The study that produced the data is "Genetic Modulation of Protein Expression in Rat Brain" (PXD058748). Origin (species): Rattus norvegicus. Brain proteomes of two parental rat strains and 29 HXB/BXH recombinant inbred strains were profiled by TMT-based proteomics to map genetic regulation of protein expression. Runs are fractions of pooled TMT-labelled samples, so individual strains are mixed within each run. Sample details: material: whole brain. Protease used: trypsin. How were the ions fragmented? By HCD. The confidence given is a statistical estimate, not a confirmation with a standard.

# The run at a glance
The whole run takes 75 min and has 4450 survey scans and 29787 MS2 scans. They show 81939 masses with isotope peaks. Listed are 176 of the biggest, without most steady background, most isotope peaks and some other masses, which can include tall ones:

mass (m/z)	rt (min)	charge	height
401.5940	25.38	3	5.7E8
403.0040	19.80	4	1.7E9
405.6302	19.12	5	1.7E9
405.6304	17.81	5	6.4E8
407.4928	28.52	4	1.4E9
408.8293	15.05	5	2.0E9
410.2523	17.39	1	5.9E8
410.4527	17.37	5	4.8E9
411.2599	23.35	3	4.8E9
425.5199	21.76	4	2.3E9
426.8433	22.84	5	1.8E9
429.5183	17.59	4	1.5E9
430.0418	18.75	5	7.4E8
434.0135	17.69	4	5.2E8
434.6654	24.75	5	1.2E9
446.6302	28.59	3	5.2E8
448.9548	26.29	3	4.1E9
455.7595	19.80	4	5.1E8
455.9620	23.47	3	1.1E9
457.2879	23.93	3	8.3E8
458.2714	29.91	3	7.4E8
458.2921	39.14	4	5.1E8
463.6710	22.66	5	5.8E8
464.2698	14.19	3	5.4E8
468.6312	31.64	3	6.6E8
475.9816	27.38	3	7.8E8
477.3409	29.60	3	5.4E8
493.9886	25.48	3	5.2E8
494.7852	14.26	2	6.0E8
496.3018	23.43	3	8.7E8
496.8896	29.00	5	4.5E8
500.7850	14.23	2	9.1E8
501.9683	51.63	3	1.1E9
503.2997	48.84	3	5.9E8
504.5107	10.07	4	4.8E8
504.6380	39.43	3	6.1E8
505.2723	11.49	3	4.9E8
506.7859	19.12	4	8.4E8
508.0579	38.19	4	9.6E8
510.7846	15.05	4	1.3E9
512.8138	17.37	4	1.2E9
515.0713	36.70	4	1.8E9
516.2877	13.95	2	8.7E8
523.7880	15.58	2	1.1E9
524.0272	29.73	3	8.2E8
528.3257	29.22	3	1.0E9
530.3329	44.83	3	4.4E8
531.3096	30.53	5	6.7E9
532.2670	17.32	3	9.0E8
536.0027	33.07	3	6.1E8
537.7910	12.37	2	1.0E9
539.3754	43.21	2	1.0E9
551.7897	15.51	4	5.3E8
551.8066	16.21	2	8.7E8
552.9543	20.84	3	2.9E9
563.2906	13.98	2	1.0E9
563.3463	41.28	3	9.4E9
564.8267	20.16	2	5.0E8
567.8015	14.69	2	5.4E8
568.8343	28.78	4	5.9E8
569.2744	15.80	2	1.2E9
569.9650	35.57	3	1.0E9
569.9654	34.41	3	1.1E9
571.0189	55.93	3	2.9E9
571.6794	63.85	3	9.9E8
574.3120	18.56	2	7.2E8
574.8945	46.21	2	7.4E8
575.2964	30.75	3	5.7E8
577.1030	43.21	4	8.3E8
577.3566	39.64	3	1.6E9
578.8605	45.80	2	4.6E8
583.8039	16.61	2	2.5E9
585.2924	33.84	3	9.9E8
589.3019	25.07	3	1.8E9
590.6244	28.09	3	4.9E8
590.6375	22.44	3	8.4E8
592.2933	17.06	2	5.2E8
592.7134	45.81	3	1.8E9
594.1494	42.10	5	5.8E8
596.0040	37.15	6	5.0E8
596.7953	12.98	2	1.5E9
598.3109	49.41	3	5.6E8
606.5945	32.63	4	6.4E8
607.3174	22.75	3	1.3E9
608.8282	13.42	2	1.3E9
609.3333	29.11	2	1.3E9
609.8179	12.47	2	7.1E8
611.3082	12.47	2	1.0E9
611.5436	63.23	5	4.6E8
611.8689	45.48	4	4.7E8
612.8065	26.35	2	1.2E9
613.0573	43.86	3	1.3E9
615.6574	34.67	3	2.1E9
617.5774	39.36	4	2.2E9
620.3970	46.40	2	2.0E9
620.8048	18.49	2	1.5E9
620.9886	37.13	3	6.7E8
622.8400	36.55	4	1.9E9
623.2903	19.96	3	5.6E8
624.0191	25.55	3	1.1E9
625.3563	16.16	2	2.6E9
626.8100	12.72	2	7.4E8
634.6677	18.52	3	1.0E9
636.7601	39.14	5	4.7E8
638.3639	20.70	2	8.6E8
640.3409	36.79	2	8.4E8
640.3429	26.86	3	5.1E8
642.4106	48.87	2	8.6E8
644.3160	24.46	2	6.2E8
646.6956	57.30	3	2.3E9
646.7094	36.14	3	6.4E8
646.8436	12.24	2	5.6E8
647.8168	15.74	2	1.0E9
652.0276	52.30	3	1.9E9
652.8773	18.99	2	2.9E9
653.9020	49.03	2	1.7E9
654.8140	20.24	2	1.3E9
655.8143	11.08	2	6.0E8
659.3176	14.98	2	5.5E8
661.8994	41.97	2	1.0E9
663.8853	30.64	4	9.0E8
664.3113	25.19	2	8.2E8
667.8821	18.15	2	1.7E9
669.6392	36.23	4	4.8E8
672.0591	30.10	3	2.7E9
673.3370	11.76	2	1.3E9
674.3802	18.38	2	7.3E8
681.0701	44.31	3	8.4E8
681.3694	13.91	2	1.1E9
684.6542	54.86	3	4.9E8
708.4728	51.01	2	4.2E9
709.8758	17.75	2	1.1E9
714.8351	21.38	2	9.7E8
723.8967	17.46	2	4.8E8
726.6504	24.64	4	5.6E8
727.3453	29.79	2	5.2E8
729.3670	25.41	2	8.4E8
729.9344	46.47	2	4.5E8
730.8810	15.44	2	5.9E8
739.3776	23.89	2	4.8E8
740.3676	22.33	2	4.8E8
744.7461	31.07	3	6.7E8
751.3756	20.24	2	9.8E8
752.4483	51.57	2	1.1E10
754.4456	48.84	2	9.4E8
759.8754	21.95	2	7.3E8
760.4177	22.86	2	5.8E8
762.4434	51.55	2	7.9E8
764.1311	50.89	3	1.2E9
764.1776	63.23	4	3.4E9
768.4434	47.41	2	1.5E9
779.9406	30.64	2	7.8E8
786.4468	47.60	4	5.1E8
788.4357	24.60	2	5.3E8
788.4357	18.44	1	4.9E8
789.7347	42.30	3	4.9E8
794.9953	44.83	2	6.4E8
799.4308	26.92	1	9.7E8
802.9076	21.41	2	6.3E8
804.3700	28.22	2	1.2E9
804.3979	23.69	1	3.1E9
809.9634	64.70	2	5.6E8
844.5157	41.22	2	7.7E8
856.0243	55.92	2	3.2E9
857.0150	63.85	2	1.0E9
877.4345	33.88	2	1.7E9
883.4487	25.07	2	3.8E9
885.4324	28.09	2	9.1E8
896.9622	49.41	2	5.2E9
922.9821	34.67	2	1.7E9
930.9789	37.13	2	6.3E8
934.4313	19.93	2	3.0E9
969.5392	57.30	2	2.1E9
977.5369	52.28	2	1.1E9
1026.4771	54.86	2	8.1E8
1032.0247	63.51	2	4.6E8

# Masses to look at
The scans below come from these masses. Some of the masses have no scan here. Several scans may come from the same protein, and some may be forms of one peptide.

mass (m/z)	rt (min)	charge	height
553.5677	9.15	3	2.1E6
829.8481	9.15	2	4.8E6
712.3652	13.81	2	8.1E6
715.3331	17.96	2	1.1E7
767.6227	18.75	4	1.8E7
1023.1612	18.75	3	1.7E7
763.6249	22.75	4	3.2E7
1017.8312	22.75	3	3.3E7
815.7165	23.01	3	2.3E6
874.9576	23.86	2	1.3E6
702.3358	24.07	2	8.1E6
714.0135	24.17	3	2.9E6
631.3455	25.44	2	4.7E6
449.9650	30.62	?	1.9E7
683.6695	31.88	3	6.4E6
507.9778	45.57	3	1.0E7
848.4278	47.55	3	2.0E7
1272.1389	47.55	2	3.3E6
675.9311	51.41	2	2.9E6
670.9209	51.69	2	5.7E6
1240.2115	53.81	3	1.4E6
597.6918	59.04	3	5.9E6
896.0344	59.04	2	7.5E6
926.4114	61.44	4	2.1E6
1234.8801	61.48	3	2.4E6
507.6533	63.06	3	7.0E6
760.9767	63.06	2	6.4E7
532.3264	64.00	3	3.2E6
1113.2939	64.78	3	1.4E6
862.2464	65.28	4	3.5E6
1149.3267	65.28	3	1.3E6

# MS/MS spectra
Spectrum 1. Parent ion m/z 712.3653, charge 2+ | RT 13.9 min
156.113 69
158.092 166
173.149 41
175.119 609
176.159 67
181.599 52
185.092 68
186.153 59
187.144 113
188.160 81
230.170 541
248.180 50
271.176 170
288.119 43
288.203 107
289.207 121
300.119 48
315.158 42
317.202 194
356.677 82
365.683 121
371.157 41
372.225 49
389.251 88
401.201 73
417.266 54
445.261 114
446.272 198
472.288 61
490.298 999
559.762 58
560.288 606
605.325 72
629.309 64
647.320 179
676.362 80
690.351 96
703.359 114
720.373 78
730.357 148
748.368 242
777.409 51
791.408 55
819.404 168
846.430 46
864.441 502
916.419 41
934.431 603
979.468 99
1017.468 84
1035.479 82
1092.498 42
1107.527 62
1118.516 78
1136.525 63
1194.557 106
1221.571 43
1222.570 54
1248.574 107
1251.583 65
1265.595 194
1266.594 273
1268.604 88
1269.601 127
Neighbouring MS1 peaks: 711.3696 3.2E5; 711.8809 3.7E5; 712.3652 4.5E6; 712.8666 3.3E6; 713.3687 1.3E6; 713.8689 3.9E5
Candidate peptides:
* [TMT6plex]-SQDSTADTTLR, confident, 99%
From: Treacher Collins Franceschetti syndrome 1, homolog (Predicted), isoform CRA_a (Tcof1_predicted, A6IXE0)
Ion assignments: 158.092: y1-NH3; 175.119: y1; 230.170: tag ion; 271.176: y2-NH3; 288.119: TAD internal; 288.203: y2; 289.207: a1; 317.202: b1; 372.225: y3-NH3; 389.251: y3; 417.266: a2; 445.261: b2; 472.288: y4-H2O; 490.298: y4; 560.288: b3; 605.325: y5; 629.309: b4-H2O; 647.320: b4; 676.362: y6; 703.359: prec-H2O²⁺; 720.373: a5; 730.357: b5-H2O; 748.368: b5; 777.409: y7; 791.408: a6; 819.404: b6; 846.430: y8-H2O; 864.441: y8; 916.419: b7-H2O; 934.431: b7; 979.468: y9; 1017.468: b8-H2O; 1035.479: b8; 1107.527: y10; 1118.516: b9-H2O; 1136.525: b9

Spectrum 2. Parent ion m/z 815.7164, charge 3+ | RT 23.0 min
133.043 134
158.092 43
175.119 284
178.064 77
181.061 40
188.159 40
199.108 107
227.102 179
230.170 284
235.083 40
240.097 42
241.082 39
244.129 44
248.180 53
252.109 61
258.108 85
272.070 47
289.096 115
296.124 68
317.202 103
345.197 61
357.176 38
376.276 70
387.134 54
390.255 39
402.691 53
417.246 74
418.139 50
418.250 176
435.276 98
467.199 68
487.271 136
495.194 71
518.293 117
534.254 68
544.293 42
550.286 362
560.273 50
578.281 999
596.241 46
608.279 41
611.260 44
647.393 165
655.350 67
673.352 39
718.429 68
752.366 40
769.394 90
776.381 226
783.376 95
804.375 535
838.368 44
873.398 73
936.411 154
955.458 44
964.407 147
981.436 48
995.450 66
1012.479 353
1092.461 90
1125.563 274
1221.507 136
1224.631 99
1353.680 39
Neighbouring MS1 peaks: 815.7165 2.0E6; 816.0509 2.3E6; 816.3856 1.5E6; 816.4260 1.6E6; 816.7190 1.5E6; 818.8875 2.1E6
Candidate peptides:
* [TMT6plex]-STC[Carbamidomethyl]PEC[Carbamidomethyl]QEVIGGENHTLER, confident, 99%
From: NFX1-type zinc finger-containing protein 1 (Znfx1, Q7TP99)
Ion assignments: 133.043: imm C(cam); 158.092: y1-NH3; 175.119: y1; 199.108: PE-CO internal; 227.102: PE internal; 230.170: tag ion; 240.097: QE-H2O internal; 252.109: NH internal; 258.108: QE internal; 289.096: C[Carbamidomethyl]Q internal; 317.202: b1; 357.176: QEV internal; 387.134: C[Carbamidomethyl]PE internal; 390.255: a2; 417.246: y3; 418.139: EC[Carbamidomethyl]Q internal; 418.250: b2; 518.293: y4; 550.286: a3; 560.273: b3-H2O; 578.281: b3; 655.350: y5; 752.366: y6-NH3; 769.394: y6; 776.381: a5; 804.375: b5; 936.411: a6; 955.458: y8; 964.407: b6; 995.450: y9-NH3; 1012.479: y9; 1092.461: b7; 1125.563: y10; 1221.507: b8; 1224.631: y11; 1353.680: y12

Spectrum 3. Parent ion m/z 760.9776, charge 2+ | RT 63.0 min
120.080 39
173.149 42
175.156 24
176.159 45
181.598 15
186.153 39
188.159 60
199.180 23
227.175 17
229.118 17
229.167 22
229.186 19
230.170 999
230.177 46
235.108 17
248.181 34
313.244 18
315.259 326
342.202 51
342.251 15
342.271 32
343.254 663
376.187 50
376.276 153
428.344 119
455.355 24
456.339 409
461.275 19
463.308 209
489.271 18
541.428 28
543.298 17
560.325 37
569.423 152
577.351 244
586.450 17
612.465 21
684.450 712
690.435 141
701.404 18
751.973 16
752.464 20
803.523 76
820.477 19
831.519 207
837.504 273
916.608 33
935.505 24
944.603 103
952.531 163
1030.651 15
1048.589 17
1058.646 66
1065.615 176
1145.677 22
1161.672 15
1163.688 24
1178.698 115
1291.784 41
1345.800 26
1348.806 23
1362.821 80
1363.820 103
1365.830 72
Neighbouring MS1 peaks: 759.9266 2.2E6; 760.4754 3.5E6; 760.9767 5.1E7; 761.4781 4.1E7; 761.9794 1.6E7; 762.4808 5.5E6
Candidate peptides:
* [TMT6plex]-LILDFLNSK[TMT6plex], confident, 99%
From: WD repeat domain 47 (Wdr47, G3V9M3)
Ion assignments: 120.080: imm F; 199.180: IL-CO internal; 227.175: IL internal; 229.118: LD internal; 230.170: tag ion; 315.259: a1; 342.202: ILD internal; 343.254: b1; 376.187: LDF internal; 376.276: y1; 428.344: a2; 456.339: b2; 463.308: y2; 489.271: ILDF internal; 541.428: a3; 560.325: y3-NH3; 569.423: b3; 577.351: y3; 684.450: b4; 690.435: y4; 751.973: prec-H2O²⁺; 752.464: prec-NH3²⁺; 803.523: a5; 820.477: y5-NH3; 831.519: b5; 837.504: y5; 916.608: a6; 935.505: y6-NH3; 944.603: b6; 952.531: y6; 1030.651: a7; 1048.589: y7-NH3; 1058.646: b7; 1065.615: y7; 1145.677: b8; 1161.672: y8-NH3; 1178.698: y8

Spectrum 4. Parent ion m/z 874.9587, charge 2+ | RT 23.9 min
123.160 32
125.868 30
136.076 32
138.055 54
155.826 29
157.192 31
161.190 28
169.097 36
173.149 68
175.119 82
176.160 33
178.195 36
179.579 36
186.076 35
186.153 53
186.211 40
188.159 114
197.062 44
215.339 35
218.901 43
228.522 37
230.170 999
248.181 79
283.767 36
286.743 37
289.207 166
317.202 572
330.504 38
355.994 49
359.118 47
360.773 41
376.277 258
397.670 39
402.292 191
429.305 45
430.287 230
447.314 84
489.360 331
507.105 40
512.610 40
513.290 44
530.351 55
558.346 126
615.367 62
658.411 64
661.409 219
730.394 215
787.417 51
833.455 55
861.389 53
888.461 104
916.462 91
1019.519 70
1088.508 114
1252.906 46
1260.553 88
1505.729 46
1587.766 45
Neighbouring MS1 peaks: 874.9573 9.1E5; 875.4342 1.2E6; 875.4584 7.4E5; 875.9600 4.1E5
Candidate peptides:
* [TMT6plex]-SIQGDGEGDGDLK[TMT6plex], confident, 99%
From: Beta-soluble NSF attachment protein (Napb, P85969)
Ion assignments: 230.170: tag ion; 289.207: a1; 317.202: b1; 359.118: GDGE internal; 376.277: y1; 402.292: a2; 430.287: b2; 489.360: y2; 530.351: a3; 558.346: b3; 615.367: b4; 661.409: y4; 730.394: b5; 787.417: b6; 833.455: y6; 888.461: a7; 916.462: b7; 1019.519: y8; 1088.508: b9; 1260.553: b11

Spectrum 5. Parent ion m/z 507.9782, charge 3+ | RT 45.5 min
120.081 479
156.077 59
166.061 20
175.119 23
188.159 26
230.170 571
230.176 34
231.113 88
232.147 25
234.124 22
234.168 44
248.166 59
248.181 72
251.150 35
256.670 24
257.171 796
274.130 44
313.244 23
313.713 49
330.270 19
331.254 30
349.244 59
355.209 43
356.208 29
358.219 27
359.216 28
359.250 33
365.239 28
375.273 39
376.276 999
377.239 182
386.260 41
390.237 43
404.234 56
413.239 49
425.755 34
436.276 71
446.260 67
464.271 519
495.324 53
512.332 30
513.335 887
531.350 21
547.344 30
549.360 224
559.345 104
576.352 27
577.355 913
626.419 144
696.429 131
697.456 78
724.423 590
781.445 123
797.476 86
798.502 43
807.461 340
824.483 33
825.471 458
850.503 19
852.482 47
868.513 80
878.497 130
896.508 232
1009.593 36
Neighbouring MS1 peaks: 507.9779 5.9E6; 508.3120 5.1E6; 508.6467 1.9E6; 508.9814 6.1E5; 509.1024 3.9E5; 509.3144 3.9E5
Candidate peptides:
* [TMT6plex]-FSLFTAIHK[TMT6plex], confident, 99%
From: GMP reductase (Gmpr2, A0A0G2JX25)
Ion assignments: 120.081: imm F; 230.170: tag ion; 251.150: IH internal; 257.171: y2²⁺; 313.713: y3²⁺; 349.244: a1; 359.250: y1-NH3; 376.276: y1; 377.239: b1; 436.276: a2; 446.260: b2-H2O; 464.271: b2; 495.324: y2-H2O; 513.335: y2; 549.360: a3; 559.345: b3-H2O; 577.355: b3; 626.419: y3; 696.429: a4; 697.456: y4; 724.423: b4; 797.476: a5; 798.502: y5; 807.461: b5-H2O; 825.471: b5; 868.513: a6; 878.497: b6-H2O; 896.508: b6; 1009.593: b7

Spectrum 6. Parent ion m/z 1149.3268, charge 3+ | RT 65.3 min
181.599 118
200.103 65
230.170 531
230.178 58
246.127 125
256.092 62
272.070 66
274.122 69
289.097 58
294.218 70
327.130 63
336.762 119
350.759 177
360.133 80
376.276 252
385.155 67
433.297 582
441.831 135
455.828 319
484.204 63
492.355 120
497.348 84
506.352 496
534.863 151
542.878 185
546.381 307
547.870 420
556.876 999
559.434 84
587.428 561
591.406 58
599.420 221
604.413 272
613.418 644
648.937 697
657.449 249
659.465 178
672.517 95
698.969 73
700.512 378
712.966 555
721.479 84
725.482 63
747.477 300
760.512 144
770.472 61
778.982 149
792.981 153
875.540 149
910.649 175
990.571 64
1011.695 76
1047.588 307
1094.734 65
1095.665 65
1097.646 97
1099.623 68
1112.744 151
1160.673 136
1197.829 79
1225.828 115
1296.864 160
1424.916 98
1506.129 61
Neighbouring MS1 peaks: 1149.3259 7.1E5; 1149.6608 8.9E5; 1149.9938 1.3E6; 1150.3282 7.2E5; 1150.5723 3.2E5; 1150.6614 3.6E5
Candidate peptides:
* [TMT6plex]-K[TMT6plex]LPLTTLAQC[Carbamidomethyl]LMEGSAILGDDTLLGK[TMT6plex], confident, 99%
From: Rho GTPase-activating protein 44 (Arhgap44, F1LQX4)
Ion assignments: 200.103: AQ internal; 230.170: tag ion; 246.127: C[Carbamidomethyl]L-CO internal; 274.122: C[Carbamidomethyl]L internal; 289.097: QC[Carbamidomethyl] internal; 294.218: b1²⁺; 350.759: b2²⁺; 360.133: AQC[Carbamidomethyl] internal; 376.276: y1; 433.297: y2; 455.828: b4²⁺; 497.348: b5-H2O²⁺; 506.352: b5²⁺; 546.381: y3; 547.870: b6-H2O²⁺; 556.876: b6²⁺; 559.434: a1; 587.428: b1; 604.413: b7-H2O²⁺; 613.418: b7²⁺; 648.937: b8²⁺; 659.465: y4; 672.517: a2; 700.512: b2; 712.966: b9²⁺; 760.512: y5; 792.981: b10²⁺; 875.540: y6; 910.649: b4; 990.571: y7; 1011.695: b5; 1047.588: y8; 1094.734: b6-H2O; 1112.744: b6; 1160.673: y9; 1197.829: a7; 1225.828: b7; 1296.864: b8; 1424.916: b9

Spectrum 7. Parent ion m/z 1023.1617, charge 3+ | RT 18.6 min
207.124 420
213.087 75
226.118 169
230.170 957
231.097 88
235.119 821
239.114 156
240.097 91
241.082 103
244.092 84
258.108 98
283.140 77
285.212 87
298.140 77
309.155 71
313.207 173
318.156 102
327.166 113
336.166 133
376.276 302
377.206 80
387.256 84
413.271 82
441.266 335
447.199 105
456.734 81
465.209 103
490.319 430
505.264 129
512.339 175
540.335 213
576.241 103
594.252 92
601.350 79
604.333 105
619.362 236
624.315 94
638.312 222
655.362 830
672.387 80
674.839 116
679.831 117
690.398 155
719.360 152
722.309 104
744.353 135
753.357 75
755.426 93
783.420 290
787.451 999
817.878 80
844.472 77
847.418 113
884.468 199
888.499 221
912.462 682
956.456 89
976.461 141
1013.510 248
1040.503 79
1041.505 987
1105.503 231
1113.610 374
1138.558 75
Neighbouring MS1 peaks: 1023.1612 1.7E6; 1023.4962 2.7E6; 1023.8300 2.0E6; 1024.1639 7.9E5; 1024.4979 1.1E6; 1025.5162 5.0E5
Candidate peptides:
* [TMT6plex]-M[Oxidation]QVDQEEPHTEEQQPQTPAENK[TMT6plex], confident, 99%
From: Heat shock 70 kDa protein 4 (Hspa4, O88600)
Ion assignments: 230.170: tag ion; 298.140: PAE internal; 309.155: PQT-H2O internal; 318.156: PHT-H2O internal; 327.166: PQT internal; 336.166: PHT internal; 376.276: y1; 377.206: b1; 441.266: b2-CH4SO; 465.209: EPHT internal; 490.319: y2; 505.264: b2; 540.335: b3-CH4SO; 594.252: PHTEE internal; 601.350: y3-H2O; 604.333: b3; 619.362: y3; 655.362: b4-CH4SO; 672.387: y4-H2O; 690.398: y4; 719.360: b4; 722.309: PHTEEQ internal; 783.420: b5-CH4SO; 787.451: y5; 847.418: b5; 888.499: y6; 912.462: b6-CH4SO; 976.461: b6; 1041.505: b7-CH4SO; 1105.503: b7; 1113.610: y8; 1138.558: b8-CH4SO

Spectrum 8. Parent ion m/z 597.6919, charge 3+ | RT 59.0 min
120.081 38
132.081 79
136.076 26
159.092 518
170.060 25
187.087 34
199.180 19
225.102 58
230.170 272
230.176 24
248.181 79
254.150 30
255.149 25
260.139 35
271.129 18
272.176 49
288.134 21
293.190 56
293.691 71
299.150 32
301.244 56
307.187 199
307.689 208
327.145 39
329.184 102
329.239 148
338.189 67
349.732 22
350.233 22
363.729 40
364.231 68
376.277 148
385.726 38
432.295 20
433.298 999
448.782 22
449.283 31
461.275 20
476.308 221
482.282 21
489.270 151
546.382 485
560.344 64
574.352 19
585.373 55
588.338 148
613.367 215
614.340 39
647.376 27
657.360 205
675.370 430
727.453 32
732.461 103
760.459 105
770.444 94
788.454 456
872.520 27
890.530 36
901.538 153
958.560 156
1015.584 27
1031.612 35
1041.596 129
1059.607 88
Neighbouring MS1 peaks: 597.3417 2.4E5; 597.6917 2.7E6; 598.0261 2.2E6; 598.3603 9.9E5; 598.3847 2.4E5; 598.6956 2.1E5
Candidate peptides:
* [TMT6plex]-VC[Carbamidomethyl]VSLLGTWIGK[TMT6plex], confident, 99%
From: (E3-independent) E2 ubiquitin-conjugating enzyme (Ube2o, A0A8I6A0W6)
Ion assignments: 159.092: imm W; 230.170: tag ion; 260.139: TW-CO internal; 288.134: TW internal; 301.244: a1; 329.239: b1; 376.277: y1; 433.298: y2; 461.275: a2; 489.270: b2; 546.382: y3; 560.344: a3; 588.338: b3; 647.376: a4; 657.360: b4-H2O; 675.370: b4; 732.461: y4; 760.459: a5; 770.444: b5-H2O; 788.454: b5; 872.520: y6-H2O; 890.530: y6; 901.538: b6; 958.560: b7; 1031.612: a8; 1041.596: b8-H2O; 1059.607: b8

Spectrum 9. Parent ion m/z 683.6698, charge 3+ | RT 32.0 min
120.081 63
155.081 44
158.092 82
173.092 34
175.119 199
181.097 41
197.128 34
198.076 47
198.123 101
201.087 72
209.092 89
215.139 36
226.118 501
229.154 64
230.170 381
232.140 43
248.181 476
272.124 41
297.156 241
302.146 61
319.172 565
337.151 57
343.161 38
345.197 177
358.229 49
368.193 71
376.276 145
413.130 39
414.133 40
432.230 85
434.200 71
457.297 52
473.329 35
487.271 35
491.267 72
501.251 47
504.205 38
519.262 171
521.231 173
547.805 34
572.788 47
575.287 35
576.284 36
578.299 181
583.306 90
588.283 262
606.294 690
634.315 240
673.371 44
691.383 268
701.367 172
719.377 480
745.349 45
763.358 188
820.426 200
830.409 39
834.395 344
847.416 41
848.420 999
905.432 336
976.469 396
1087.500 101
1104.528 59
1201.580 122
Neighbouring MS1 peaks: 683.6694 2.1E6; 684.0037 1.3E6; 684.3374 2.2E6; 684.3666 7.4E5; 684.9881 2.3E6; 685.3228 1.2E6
Candidate peptides:
* [TMT6plex]-DSSSLEPQAAAELSDSGR, confident, 99%
From: (E3-independent) E2 ubiquitin-conjugating enzyme (Ube2o, A0A8I6A0W6)
Ion assignments: 158.092: y1-NH3; 173.092: AE-CO internal; 175.119: y1; 198.123: PQ-CO internal; 201.087: AE internal; 209.092: y4-NH3²⁺; 226.118: PQ internal; 230.170: tag ion; 232.140: y2; 272.124: AAE internal; 297.156: PQA internal; 302.146: y3-NH3; 319.172: y3; 343.161: AAAE internal; 345.197: b1; 368.193: PQAA internal; 432.230: b2; 434.200: y4; 491.267: a3; 501.251: b3-H2O; 504.205: y5-NH3; 519.262: b3; 521.231: y5; 578.299: a4; 588.283: b4-H2O; 606.294: b4; 634.315: y6; 691.383: a5; 701.367: b5-H2O; 719.377: b5; 745.349: y7-H2O; 763.358: y7; 820.426: a6; 830.409: b6-H2O; 834.395: y8; 848.420: b6; 905.432: y9; 976.469: y10; 1087.500: y11-NH3; 1104.528: y11; 1201.580: y12

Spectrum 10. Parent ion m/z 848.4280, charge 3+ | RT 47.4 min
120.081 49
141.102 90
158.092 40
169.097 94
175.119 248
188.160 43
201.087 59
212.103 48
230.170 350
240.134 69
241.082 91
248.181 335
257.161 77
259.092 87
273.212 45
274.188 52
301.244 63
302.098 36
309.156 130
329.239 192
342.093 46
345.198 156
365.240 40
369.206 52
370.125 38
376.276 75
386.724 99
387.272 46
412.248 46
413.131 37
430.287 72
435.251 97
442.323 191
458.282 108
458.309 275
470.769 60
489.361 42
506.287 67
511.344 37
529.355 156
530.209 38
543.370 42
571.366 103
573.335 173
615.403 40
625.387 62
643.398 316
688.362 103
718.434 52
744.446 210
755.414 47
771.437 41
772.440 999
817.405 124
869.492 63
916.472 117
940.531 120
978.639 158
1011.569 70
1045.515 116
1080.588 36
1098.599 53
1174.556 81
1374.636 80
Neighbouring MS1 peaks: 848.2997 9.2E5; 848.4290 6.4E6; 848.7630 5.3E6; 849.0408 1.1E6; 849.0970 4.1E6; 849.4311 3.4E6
Candidate peptides:
* [TMT6plex]-VLSNEPAASAAEEEVEDDALVR, confident, 99%
From: Tubulin-specific chaperone D (Tbcd, A0A8I5ZJB6)
Ion assignments: 141.102: PA-CO internal; 158.092: y1-NH3; 169.097: PA internal; 175.119: y1; 201.087: AE internal; 230.170: tag ion; 240.134: PAA internal; 241.082: EE-H2O internal; 257.161: y2-NH3; 259.092: EE internal; 274.188: y2; 301.244: a1; 302.098: DDA internal; 329.239: b1; 387.272: y3; 442.323: b2; 458.309: y4; 511.344: b3-H2O; 529.355: b3; 573.335: y5; 615.403: a4; 625.387: b4-H2O; 643.398: b4; 688.362: y6; 744.446: a5; 755.414: b5-NH3; 772.440: b5; 817.405: y7; 869.492: b6; 916.472: y8; 940.531: b7; 1011.569: b8; 1045.515: y9; 1080.588: b9-H2O; 1098.599: b9; 1174.556: y10; 1374.636: y12

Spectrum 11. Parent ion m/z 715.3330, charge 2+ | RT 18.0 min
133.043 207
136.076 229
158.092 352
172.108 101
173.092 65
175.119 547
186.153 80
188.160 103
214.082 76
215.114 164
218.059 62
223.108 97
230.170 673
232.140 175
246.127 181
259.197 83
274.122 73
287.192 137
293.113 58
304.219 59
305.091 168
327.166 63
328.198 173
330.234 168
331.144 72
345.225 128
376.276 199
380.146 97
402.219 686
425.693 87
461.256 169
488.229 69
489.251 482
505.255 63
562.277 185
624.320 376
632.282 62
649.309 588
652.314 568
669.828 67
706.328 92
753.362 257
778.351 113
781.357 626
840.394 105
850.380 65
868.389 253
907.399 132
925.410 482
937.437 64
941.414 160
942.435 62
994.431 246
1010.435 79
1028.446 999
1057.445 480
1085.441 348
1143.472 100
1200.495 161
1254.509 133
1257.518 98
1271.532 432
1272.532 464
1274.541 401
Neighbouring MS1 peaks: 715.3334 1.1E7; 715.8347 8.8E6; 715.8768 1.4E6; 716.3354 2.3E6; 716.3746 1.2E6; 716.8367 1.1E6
Candidate peptides:
* [TMT6plex]-GDSYESGC[Carbamidomethyl]LGR, confident, 99%
From: Transmembrane protein 50B, isoform CRA_b (Tmem50b, A6JLG5)
Ion assignments: 133.043: imm C(cam); 136.076: imm Y; 158.092: y1-NH3; 175.119: y1; 215.114: y2-NH3; 218.059: GC[Carbamidomethyl] internal; 230.170: tag ion; 232.140: y2; 246.127: C[Carbamidomethyl]L-CO internal; 259.197: a1; 274.122: C[Carbamidomethyl]L internal; 287.192: b1; 293.113: YE internal; 305.091: SGC[Carbamidomethyl] internal; 328.198: y3-NH3; 331.144: GC[Carbamidomethyl]L internal; 345.225: y3; 380.146: SYE internal; 402.219: b2; 461.256: a3; 488.229: y4-NH3; 489.251: b3; 505.255: y4; 562.277: y5; 624.320: a4; 632.282: y6-NH3; 649.309: y6; 652.314: b4; 706.328: prec-H2O²⁺; 753.362: a5; 778.351: y7; 781.357: b5; 840.394: a6; 850.380: b6-H2O; 868.389: b6; 907.399: b7-H2O; 925.410: b7; 941.414: y8; 1010.435: y9-H2O; 1028.446: y9; 1057.445: a8; 1085.441: b8; 1143.472: y10

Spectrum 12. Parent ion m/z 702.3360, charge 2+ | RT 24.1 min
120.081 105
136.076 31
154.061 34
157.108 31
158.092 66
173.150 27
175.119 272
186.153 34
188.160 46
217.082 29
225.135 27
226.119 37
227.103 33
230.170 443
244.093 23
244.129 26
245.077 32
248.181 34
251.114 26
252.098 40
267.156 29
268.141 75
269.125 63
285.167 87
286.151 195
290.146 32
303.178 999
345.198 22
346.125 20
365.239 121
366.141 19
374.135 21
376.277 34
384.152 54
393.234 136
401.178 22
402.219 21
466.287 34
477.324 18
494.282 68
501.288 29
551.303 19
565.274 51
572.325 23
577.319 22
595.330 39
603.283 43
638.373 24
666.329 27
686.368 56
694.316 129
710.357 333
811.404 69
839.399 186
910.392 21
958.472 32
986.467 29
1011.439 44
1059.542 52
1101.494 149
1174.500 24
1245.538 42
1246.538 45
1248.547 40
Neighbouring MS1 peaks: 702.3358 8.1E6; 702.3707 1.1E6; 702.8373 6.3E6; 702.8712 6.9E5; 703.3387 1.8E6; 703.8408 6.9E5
Candidate peptides:
* [TMT6plex]-YTTDEFDQR, confident, 99%
From: Neurofibromin (Nf1, A0A8I5Y764)
Ion assignments: 120.081: imm F; 136.076: imm Y; 157.108: y1-H2O; 158.092: y1-NH3; 175.119: y1; 217.082: TD internal; 230.170: tag ion; 244.093: DQ internal; 245.077: DE internal; 285.167: y2-H2O; 286.151: y2-NH3; 303.178: y2; 346.125: TDE internal; 365.239: a1; 393.234: b1; 401.178: y3-NH3; 466.287: a2; 494.282: b2; 565.274: y4; 577.319: b3-H2O; 595.330: b3; 694.316: y5; 710.357: b4; 811.404: a5; 839.399: b5; 910.392: y7; 958.472: a6; 986.467: b6; 1011.439: y8; 1101.494: b7

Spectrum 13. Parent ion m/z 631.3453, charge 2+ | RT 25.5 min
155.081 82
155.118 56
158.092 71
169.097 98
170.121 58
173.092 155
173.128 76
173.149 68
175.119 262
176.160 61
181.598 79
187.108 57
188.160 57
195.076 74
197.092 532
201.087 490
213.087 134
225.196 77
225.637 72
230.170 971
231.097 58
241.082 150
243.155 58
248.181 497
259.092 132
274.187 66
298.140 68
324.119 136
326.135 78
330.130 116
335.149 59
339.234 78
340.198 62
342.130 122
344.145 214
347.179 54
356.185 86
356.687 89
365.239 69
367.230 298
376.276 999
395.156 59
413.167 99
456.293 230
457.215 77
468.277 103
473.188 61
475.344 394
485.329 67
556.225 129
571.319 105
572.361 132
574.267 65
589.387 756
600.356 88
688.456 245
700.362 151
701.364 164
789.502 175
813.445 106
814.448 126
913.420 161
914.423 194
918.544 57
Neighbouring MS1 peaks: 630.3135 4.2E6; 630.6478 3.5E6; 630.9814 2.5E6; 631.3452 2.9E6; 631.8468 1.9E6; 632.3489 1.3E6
Candidate peptides:
* [Acetyl]-TAEETVNVK[TMT6plex], confident, 99%
From: WD repeat domain 47 (Wdr47, G3V9M3)
Ion assignments: 187.108: a2; 197.092: b2-H2O; 230.170: tag ion; 326.135: b3-H2O; 330.130: AEE internal; 344.145: b3; 376.276: y1; 473.188: b4; 475.344: y2; 556.225: b5-H2O; 572.361: y3-NH3; 589.387: y3; 688.456: y4; 789.502: y5; 918.544: y6

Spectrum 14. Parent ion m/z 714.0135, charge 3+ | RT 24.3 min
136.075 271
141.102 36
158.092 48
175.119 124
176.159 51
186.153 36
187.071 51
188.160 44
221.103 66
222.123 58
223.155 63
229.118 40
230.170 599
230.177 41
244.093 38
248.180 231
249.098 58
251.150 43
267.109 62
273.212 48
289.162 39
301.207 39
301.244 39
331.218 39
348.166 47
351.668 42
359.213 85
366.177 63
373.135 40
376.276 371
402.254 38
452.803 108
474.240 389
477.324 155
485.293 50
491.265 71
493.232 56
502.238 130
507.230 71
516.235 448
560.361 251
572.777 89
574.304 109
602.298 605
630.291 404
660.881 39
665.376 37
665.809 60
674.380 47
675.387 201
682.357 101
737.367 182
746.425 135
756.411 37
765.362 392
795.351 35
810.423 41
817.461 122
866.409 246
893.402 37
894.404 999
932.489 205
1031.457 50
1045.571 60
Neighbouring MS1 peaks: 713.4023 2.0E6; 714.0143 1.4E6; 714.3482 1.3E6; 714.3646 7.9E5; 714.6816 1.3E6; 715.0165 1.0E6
Candidate peptides:
* [TMT6plex]-EDQYEHLDAADM[Oxidation]TK[TMT6plex], confident, 99%
From: Heat shock 70 kDa protein 4 (Hspa4, O88600)
Ion assignments: 136.075: imm Y; 187.071: DA internal; 223.155: HL-CO internal; 229.118: LD internal; 230.170: tag ion; 244.093: DQ internal; 249.098: EH-H2O internal; 251.150: HL internal; 267.109: EH internal; 331.218: a1; 359.213: b1; 366.177: HLD internal; 373.135: DAAD internal; 376.276: y1; 474.240: b2; 477.324: y2; 507.230: b6-H2O²⁺; 516.235: b6²⁺; 560.361: y3-CH4SO; 572.777: b7²⁺; 574.304: a3; 602.298: b3; 630.291: b8²⁺; 665.809: b9²⁺; 675.387: y4-CH4SO; 737.367: a4; 746.425: y5-CH4SO; 765.362: b4; 810.423: y5; 817.461: y6-CH4SO; 866.409: a5; 894.404: b5; 932.489: y7-CH4SO; 1031.457: b6; 1045.571: y8-CH4SO

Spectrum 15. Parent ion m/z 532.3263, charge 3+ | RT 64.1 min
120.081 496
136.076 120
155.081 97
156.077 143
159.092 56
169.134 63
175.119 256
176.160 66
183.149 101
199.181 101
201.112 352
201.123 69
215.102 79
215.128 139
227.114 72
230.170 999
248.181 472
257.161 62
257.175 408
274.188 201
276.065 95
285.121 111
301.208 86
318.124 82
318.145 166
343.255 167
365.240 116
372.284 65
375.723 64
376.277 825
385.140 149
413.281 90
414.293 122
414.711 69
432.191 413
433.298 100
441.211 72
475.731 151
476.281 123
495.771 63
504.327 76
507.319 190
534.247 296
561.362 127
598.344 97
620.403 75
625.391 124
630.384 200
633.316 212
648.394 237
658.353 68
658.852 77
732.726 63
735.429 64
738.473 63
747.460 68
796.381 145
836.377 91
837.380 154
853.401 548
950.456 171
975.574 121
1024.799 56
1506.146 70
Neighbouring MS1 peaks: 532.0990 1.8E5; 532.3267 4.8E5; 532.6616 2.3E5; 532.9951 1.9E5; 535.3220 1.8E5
Candidate peptides:
* [TMT6plex]-AIFSVLDLMK[TMT6plex], confident, 99%
From: T-complex 11 like 1 (Tcp11l1, A0A8I5ZPS2)
Ion assignments: 120.081: imm F; 230.170: tag ion; 301.208: b1; 376.277: y1; 414.293: b2; 507.319: y2; 561.362: b3; 620.403: y3; 630.384: b4-H2O; 648.394: b4; 735.429: y4; 747.460: b5; 975.574: b7

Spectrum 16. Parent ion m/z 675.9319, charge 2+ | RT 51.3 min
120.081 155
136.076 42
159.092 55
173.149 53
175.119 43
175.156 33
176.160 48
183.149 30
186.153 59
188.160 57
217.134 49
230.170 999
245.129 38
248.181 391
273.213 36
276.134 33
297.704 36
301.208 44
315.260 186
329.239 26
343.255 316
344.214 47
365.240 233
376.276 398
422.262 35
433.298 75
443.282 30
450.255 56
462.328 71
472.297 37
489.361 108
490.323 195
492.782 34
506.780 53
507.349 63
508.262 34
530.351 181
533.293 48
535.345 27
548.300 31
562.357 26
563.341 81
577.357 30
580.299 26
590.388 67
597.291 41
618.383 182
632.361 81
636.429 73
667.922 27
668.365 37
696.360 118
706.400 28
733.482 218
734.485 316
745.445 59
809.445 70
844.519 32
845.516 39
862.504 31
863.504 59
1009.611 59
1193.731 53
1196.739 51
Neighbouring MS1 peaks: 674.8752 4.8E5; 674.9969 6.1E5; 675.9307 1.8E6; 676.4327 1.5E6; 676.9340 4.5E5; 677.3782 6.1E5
Candidate peptides:
* [TMT6plex]-LFQPFLK[TMT6plex], confident, 98%
From: Phosphatidylinositol 4,5-bisphosphate 3-kinase catalytic subunit alpha isoform (Pik3ca, A0A0G2K344)
Ion assignments: 120.081: imm F; 230.170: tag ion; 315.260: a1; 343.255: b1; 376.276: y1; 462.328: a2; 489.361: y2; 490.323: b2; 590.388: a3; 618.383: b3; 636.429: y3; 733.482: y4; 844.519: y5-NH3; 862.504: b5

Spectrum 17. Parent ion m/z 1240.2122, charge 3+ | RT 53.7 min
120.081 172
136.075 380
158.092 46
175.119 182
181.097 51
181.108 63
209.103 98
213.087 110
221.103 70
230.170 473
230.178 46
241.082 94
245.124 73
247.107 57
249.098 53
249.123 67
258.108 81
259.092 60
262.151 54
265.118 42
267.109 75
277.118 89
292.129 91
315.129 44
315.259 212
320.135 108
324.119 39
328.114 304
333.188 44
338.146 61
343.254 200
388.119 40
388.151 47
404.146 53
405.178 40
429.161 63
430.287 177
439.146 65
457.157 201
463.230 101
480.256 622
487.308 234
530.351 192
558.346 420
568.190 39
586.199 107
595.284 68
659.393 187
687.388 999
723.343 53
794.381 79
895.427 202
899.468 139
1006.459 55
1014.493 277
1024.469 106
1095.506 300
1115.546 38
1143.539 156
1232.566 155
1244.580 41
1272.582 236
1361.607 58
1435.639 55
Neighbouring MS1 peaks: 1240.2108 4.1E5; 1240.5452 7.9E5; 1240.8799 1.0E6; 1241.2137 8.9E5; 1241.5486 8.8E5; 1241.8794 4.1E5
Candidate peptides:
* [TMT6plex]-LSGAEPDDEEYQEFEEM[Oxidation]LEHAETAQDFASR, confident, 99%
From: Vacuole membrane protein 1 (Vmp1, Q91ZQ0)
Ion assignments: 120.081: imm F; 136.075: imm Y; 158.092: y1-NH3; 175.119: y1; 181.108: HA-CO internal; 209.103: HA internal; 213.087: PD internal; 230.170: tag ion; 241.082: EE-H2O internal; 245.124: y2-NH3; 249.098: EH-H2O internal; 249.123: EF-CO internal; 258.108: QE internal; 259.092: EE internal; 262.151: y2; 267.109: EH internal; 277.118: EF internal; 292.129: YQ internal; 315.129: AQD internal; 315.259: a1; 320.135: EHA-H2O internal; 328.114: PDD internal; 333.188: y3; 338.146: EHA internal; 343.254: b1; 405.178: QEF internal; 430.287: b2; 457.157: EPDD internal; 463.230: y4-NH3; 480.256: y4; 487.308: b3; 530.351: a4; 558.346: b4; 586.199: PDDEE internal; 595.284: y5; 659.393: a5; 687.388: b5; 723.343: y6; 794.381: y7; 895.427: y8; 899.468: b7; 1006.459: y9-H2O; 1014.493: b8; 1024.469: y9; 1095.506: y10; 1115.546: a9; 1143.539: b9; 1232.566: y11; 1244.580: a10; 1272.582: b10; 1361.607: y12; 1435.639: b11

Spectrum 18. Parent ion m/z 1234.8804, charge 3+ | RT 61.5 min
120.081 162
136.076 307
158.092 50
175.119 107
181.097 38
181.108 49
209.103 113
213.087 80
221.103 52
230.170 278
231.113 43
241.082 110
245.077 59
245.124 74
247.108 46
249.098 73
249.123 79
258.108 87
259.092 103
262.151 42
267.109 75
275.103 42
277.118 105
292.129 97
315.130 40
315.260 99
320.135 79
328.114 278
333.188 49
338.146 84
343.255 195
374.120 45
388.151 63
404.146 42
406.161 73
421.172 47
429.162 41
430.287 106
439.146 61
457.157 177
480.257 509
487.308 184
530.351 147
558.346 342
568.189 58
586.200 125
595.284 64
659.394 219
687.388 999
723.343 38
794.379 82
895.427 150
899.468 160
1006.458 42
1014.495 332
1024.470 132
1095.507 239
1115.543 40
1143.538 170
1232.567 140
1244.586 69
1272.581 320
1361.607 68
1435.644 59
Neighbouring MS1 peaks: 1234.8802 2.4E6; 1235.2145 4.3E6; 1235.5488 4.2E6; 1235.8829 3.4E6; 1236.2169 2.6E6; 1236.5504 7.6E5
Against scan 17, the neutral mass is about 16.00 Da lighter. Recurring here: scan 17's y5, y6, y7, y8, y9, y10, y11 and y12.
Candidate peptides:
* [TMT6plex]-LSGAEPDDEEYQEFEEMLEHAETAQDFASR, confident, 99%
From: Vacuole membrane protein 1 (Vmp1, Q91ZQ0)
Ion assignments: 120.081: imm F; 136.076: imm Y; 158.092: y1-NH3; 175.119: y1; 181.108: HA-CO internal; 209.103: HA internal; 213.087: PD internal; 230.170: tag ion; 241.082: EE-H2O internal; 245.077: DE internal; 245.124: y2-NH3; 249.098: EH-H2O internal; 249.123: EF-CO internal; 258.108: QE internal; 259.092: EE internal; 262.151: y2; 267.109: EH internal; 277.118: EF internal; 292.129: YQ internal; 315.130: AQD internal; 315.260: a1; 320.135: EHA-H2O internal; 328.114: PDD internal; 333.188: y3; 338.146: EHA internal; 343.255: b1; 374.120: DEE internal; 388.151: EFE-H2O internal; 406.161: EFE internal; 421.172: EYQ internal; 430.287: b2; 457.157: EPDD internal; 480.257: y4; 487.308: b3; 530.351: a4; 558.346: b4; 586.200: PDDEE internal; 595.284: y5; 659.394: a5; 687.388: b5; 723.343: y6; 794.379: y7; 895.427: y8; 899.468: b7; 1006.458: y9-H2O; 1014.495: b8; 1024.470: y9; 1095.507: y10; 1115.543: a9; 1143.538: b9; 1232.567: y11; 1244.586: a10; 1272.581: b10; 1361.607: y12; 1435.644: b11

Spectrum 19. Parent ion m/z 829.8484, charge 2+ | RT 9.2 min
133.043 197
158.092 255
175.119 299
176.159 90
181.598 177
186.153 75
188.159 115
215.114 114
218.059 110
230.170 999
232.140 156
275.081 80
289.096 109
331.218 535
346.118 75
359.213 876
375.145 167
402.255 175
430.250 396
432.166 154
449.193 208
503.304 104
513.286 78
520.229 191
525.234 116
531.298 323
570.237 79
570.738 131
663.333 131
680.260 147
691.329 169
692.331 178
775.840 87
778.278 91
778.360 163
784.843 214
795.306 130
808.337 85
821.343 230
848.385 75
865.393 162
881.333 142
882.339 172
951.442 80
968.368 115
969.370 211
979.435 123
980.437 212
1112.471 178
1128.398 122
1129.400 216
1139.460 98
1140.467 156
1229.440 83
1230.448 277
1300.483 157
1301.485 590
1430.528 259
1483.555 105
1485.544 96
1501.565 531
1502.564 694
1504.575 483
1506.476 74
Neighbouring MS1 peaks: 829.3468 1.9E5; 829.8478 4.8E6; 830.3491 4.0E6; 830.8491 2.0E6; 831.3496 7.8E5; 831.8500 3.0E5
Candidate peptides:
* [TMT6plex]-EATC[Carbamidomethyl]SSNC[Carbamidomethyl]AGC[Carbamidomethyl]GR, confident, 99%
From: Actin-binding LIM protein 1 (Ablim1, A0A8I5Y6A1)
Ion assignments: 133.043: imm C(cam); 158.092: y1-NH3; 175.119: y1; 215.114: y2-NH3; 218.059: GC[Carbamidomethyl] internal; 230.170: tag ion; 232.140: y2; 275.081: NC[Carbamidomethyl] internal; 289.096: C[Carbamidomethyl]AG internal; 331.218: a1; 346.118: NC[Carbamidomethyl]A internal; 359.213: b1; 375.145: y3-NH3; 402.255: a2; 430.250: b2; 432.166: y4-NH3; 449.193: y4; 503.304: a3; 513.286: b3-H2O; 520.229: y5; 531.298: b3; 663.333: a4; 680.260: y6; 691.329: b4; 778.360: b5; 865.393: b6; 881.333: y8; 951.442: a7; 968.368: y9; 979.435: b7; 1128.398: y10; 1139.460: b8; 1229.440: y11; 1300.483: y12

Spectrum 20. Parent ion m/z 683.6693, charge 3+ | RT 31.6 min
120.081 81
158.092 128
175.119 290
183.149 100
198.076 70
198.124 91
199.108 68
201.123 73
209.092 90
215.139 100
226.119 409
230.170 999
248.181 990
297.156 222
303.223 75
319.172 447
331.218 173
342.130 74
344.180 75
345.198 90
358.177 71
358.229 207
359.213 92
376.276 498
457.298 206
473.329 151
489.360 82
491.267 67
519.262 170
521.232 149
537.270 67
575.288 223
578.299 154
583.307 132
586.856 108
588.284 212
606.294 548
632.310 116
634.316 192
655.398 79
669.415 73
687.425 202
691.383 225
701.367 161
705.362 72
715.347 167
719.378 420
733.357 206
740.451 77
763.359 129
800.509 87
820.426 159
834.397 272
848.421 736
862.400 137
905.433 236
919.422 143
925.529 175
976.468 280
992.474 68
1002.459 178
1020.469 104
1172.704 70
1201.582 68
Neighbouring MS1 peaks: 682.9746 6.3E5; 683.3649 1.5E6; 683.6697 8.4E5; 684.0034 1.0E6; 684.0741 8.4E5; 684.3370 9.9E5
Same precursor as scan 9 and at about the same time. Shared peaks include that scan's y3, y5, y6, y7, y8, y9, y10 and y12.
Candidate peptides:
* [TMT6plex]-DSSSLEPQAAAELSDSGR, confident, 99%
From: (E3-independent) E2 ubiquitin-conjugating enzyme (Ube2o, A0A8I6A0W6)
Ion assignments: 158.092: y1-NH3; 175.119: y1; 209.092: y4-NH3²⁺; 230.170: tag ion; 297.156: PQA internal; 319.172: y3; 345.198: b1; 491.267: a3; 519.262: b3; 521.232: y5; 578.299: a4; 588.284: b4-H2O; 606.294: b4; 634.316: y6; 691.383: a5; 701.367: b5-H2O; 719.378: b5; 763.359: y7; 820.426: a6; 834.397: y8; 848.421: b6; 905.433: y9; 976.468: y10; 1201.582: y12

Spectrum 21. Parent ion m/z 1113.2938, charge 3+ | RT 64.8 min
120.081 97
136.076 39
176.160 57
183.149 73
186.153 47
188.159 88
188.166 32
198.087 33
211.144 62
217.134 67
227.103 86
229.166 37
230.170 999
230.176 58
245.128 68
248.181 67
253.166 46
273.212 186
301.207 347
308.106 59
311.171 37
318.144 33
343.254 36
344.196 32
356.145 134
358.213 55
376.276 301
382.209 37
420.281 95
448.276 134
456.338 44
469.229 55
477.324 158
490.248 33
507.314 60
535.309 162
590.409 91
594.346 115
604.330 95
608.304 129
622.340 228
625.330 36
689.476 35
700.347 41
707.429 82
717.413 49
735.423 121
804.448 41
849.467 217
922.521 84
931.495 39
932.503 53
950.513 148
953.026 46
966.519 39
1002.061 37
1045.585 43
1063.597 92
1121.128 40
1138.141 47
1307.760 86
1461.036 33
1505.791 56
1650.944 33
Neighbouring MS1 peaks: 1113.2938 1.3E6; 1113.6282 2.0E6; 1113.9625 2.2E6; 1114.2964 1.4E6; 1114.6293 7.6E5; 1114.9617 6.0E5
Candidate peptides:
* [TMT6plex]-AFSSLNTLPEELRPFVPLFC[Carbamidomethyl]TVLTK[TMT6plex], confident, 99%
From: Presequence protease, mitochondrial (Pitrm1, A0A0G2K6D5)
Ion assignments: 120.081: imm F; 183.149: LP-CO internal; 211.144: LP internal; 217.134: PF-CO internal; 227.103: PE internal; 230.170: tag ion; 245.128: PF internal; 273.212: a1; 301.207: b1; 308.106: FC[Carbamidomethyl] internal; 344.196: PFV internal; 356.145: PEE internal; 358.213: PLF internal; 376.276: y1; 420.281: a2; 448.276: b2; 469.229: LPEE internal; 477.324: y2; 507.314: a3; 535.309: b3; 590.409: y3; 594.346: a4; 604.330: b4-H2O; 622.340: b4; 625.330: PEELR internal; 689.476: y4; 707.429: a5; 717.413: b5-H2O; 735.423: b5; 849.467: b6; 922.521: a7; 932.503: b7-H2O; 950.513: b7; 966.519: b15²⁺; 1045.585: b8-H2O; 1063.597: b8; 1121.128: b18²⁺; 1138.141: y17²⁺; 1307.760: y9; 1650.944: y12

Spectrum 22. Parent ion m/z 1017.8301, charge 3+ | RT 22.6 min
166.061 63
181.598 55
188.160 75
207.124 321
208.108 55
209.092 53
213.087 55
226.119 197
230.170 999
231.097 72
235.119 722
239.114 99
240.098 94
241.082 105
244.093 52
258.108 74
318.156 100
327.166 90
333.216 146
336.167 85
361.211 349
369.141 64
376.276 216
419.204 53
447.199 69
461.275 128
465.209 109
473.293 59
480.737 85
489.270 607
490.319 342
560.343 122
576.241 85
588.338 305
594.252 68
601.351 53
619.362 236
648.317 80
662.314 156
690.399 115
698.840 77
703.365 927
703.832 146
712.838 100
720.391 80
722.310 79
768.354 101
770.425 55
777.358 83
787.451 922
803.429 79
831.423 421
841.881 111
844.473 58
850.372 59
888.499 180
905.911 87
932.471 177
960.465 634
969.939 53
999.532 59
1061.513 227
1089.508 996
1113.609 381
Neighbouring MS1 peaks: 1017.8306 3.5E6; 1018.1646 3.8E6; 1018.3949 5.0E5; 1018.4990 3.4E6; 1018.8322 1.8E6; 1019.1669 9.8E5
Compared with scan 7, the neutral mass is about 15.99 Da lighter. Shared peaks include scan 7's y1, y2, y3, y4, y5, y6 and y8. Shifted by that mass: that scan's b1 to 361.211, b2 to 489.270, b3 to 588.338, b4 to 703.365, b5 to 831.423.
Candidate peptides:
* [TMT6plex]-MQVDQEEPHTEEQQPQTPAENK[TMT6plex], confident, 99%
From: Heat shock 70 kDa protein 4 (Hspa4, O88600)
Ion assignments: 207.124: PH-CO internal; 213.087: TE-H2O internal; 226.119: QP internal; 230.170: tag ion; 231.097: TE internal; 235.119: PH internal; 239.114: HT internal; 240.098: QE-H2O internal; 244.093: DQ internal; 258.108: QE internal; 318.156: PHT-H2O internal; 327.166: PQT internal; 333.216: a1; 336.167: PHT internal; 361.211: b1; 376.276: y1; 461.275: a2; 465.209: EPHT internal; 473.293: y2-NH3; 489.270: b2; 490.319: y2; 560.343: a3; 588.338: b3; 594.252: PHTEE internal; 601.351: y3-H2O; 619.362: y3; 662.314: b9²⁺; 690.399: y4; 703.365: b4; 703.832: b10-H2O²⁺; 712.838: b10²⁺; 722.310: PHTEEQ internal; 768.354: b11-H2O²⁺; 770.425: y5-NH3; 777.358: b11²⁺; 787.451: y5; 803.429: a5; 831.423: b5; 841.881: b12²⁺; 888.499: y6; 905.911: b13²⁺; 932.471: a6; 960.465: b6; 969.939: b14²⁺; 999.532: y7-NH3; 1061.513: a7; 1089.508: b7; 1113.609: y8

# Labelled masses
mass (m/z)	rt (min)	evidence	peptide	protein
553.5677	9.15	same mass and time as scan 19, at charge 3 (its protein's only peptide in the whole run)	[TMT6plex]-EATC[Carbamidomethyl]SSNC[Carbamidomethyl]AGC[Carbamidomethyl]GR	Ablim1 (rests on one peptide)
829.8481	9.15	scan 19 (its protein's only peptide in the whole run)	[TMT6plex]-EATC[Carbamidomethyl]SSNC[Carbamidomethyl]AGC[Carbamidomethyl]GR	Ablim1 (rests on one peptide)
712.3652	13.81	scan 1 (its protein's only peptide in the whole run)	[TMT6plex]-SQDSTADTTLR	Treacher Collins Franceschetti syndrome 1, homolog (Predicted), isoform CRA_a (A6IXE0) (rests on one peptide)
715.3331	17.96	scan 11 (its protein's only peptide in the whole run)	[TMT6plex]-GDSYESGC[Carbamidomethyl]LGR	Tmem50b (rests on one peptide)
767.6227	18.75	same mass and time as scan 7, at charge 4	[TMT6plex]-M[Oxidation]QVDQEEPHTEEQQPQTPAENK[TMT6plex]	Hspa4
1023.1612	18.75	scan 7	[TMT6plex]-M[Oxidation]QVDQEEPHTEEQQPQTPAENK[TMT6plex]	Hspa4
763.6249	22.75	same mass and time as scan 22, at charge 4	[TMT6plex]-MQVDQEEPHTEEQQPQTPAENK[TMT6plex]	Hspa4
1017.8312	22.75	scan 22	[TMT6plex]-MQVDQEEPHTEEQQPQTPAENK[TMT6plex]	Hspa4
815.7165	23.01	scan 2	[TMT6plex]-STC[Carbamidomethyl]PEC[Carbamidomethyl]QEVIGGENHTLER	Znfx1
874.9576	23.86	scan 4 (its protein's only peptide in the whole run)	[TMT6plex]-SIQGDGEGDGDLK[TMT6plex]	Napb (rests on one peptide)
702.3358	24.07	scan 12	[TMT6plex]-YTTDEFDQR	Nf1
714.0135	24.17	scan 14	[TMT6plex]-EDQYEHLDAADM[Oxidation]TK[TMT6plex]	Hspa4
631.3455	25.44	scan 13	[Acetyl]-TAEETVNVK[TMT6plex]	Wdr47
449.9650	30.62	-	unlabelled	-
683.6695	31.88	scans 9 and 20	[TMT6plex]-DSSSLEPQAAAELSDSGR	Ube2o
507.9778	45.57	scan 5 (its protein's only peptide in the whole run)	[TMT6plex]-FSLFTAIHK[TMT6plex]	Gmpr2 (rests on one peptide)
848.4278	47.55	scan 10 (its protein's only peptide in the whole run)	[TMT6plex]-VLSNEPAASAAEEEVEDDALVR	Tbcd (rests on one peptide)
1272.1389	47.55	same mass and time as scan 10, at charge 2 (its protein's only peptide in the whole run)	[TMT6plex]-VLSNEPAASAAEEEVEDDALVR	Tbcd (rests on one peptide)
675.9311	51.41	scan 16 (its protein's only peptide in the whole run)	[TMT6plex]-LFQPFLK[TMT6plex]	Pik3ca (rests on one peptide)
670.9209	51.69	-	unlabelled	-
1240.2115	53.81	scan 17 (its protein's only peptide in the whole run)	[TMT6plex]-LSGAEPDDEEYQEFEEM[Oxidation]LEHAETAQDFASR	Vmp1 (rests on one peptide)
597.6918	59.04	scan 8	[TMT6plex]-VC[Carbamidomethyl]VSLLGTWIGK[TMT6plex]	Ube2o
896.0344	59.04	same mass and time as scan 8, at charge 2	[TMT6plex]-VC[Carbamidomethyl]VSLLGTWIGK[TMT6plex]	Ube2o
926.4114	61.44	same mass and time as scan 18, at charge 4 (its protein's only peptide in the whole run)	[TMT6plex]-LSGAEPDDEEYQEFEEMLEHAETAQDFASR	Vmp1 (rests on one peptide)
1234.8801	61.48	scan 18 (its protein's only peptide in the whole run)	[TMT6plex]-LSGAEPDDEEYQEFEEMLEHAETAQDFASR	Vmp1 (rests on one peptide)
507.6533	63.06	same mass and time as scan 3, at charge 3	[TMT6plex]-LILDFLNSK[TMT6plex]	Wdr47
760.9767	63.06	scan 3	[TMT6plex]-LILDFLNSK[TMT6plex]	Wdr47
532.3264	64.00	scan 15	[TMT6plex]-AIFSVLDLMK[TMT6plex]	Tcp11l1
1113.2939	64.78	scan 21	[TMT6plex]-AFSSLNTLPEELRPFVPLFC[Carbamidomethyl]TVLTK[TMT6plex]	Pitrm1
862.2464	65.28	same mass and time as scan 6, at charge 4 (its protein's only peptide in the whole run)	[TMT6plex]-K[TMT6plex]LPLTTLAQC[Carbamidomethyl]LMEGSAILGDDTLLGK[TMT6plex]	Arhgap44 (rests on one peptide)
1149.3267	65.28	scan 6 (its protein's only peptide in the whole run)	[TMT6plex]-K[TMT6plex]LPLTTLAQC[Carbamidomethyl]LMEGSAILGDDTLLGK[TMT6plex]	Arhgap44 (rests on one peptide)

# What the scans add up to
- Scans 3 and 13: 2 peptides of WD repeat domain 47 (Wdr47, G3V9M3). These scans cover residues 2-10 and 17-25 of its 928 residues.
- Scans 7, 14 and 22: 2 peptides of Heat shock 70 kDa protein 4 (Hspa4, O88600). These scans cover residues 522-543 and 720-733 of its 840 residues.
- Scans 8, 9 and 20: 2 peptides of (E3-independent) E2 ubiquitin-conjugating enzyme (Ube2o, A0A8I6A0W6). These scans cover residues 1039-1050 and 1165-1182 of its 1291 residues.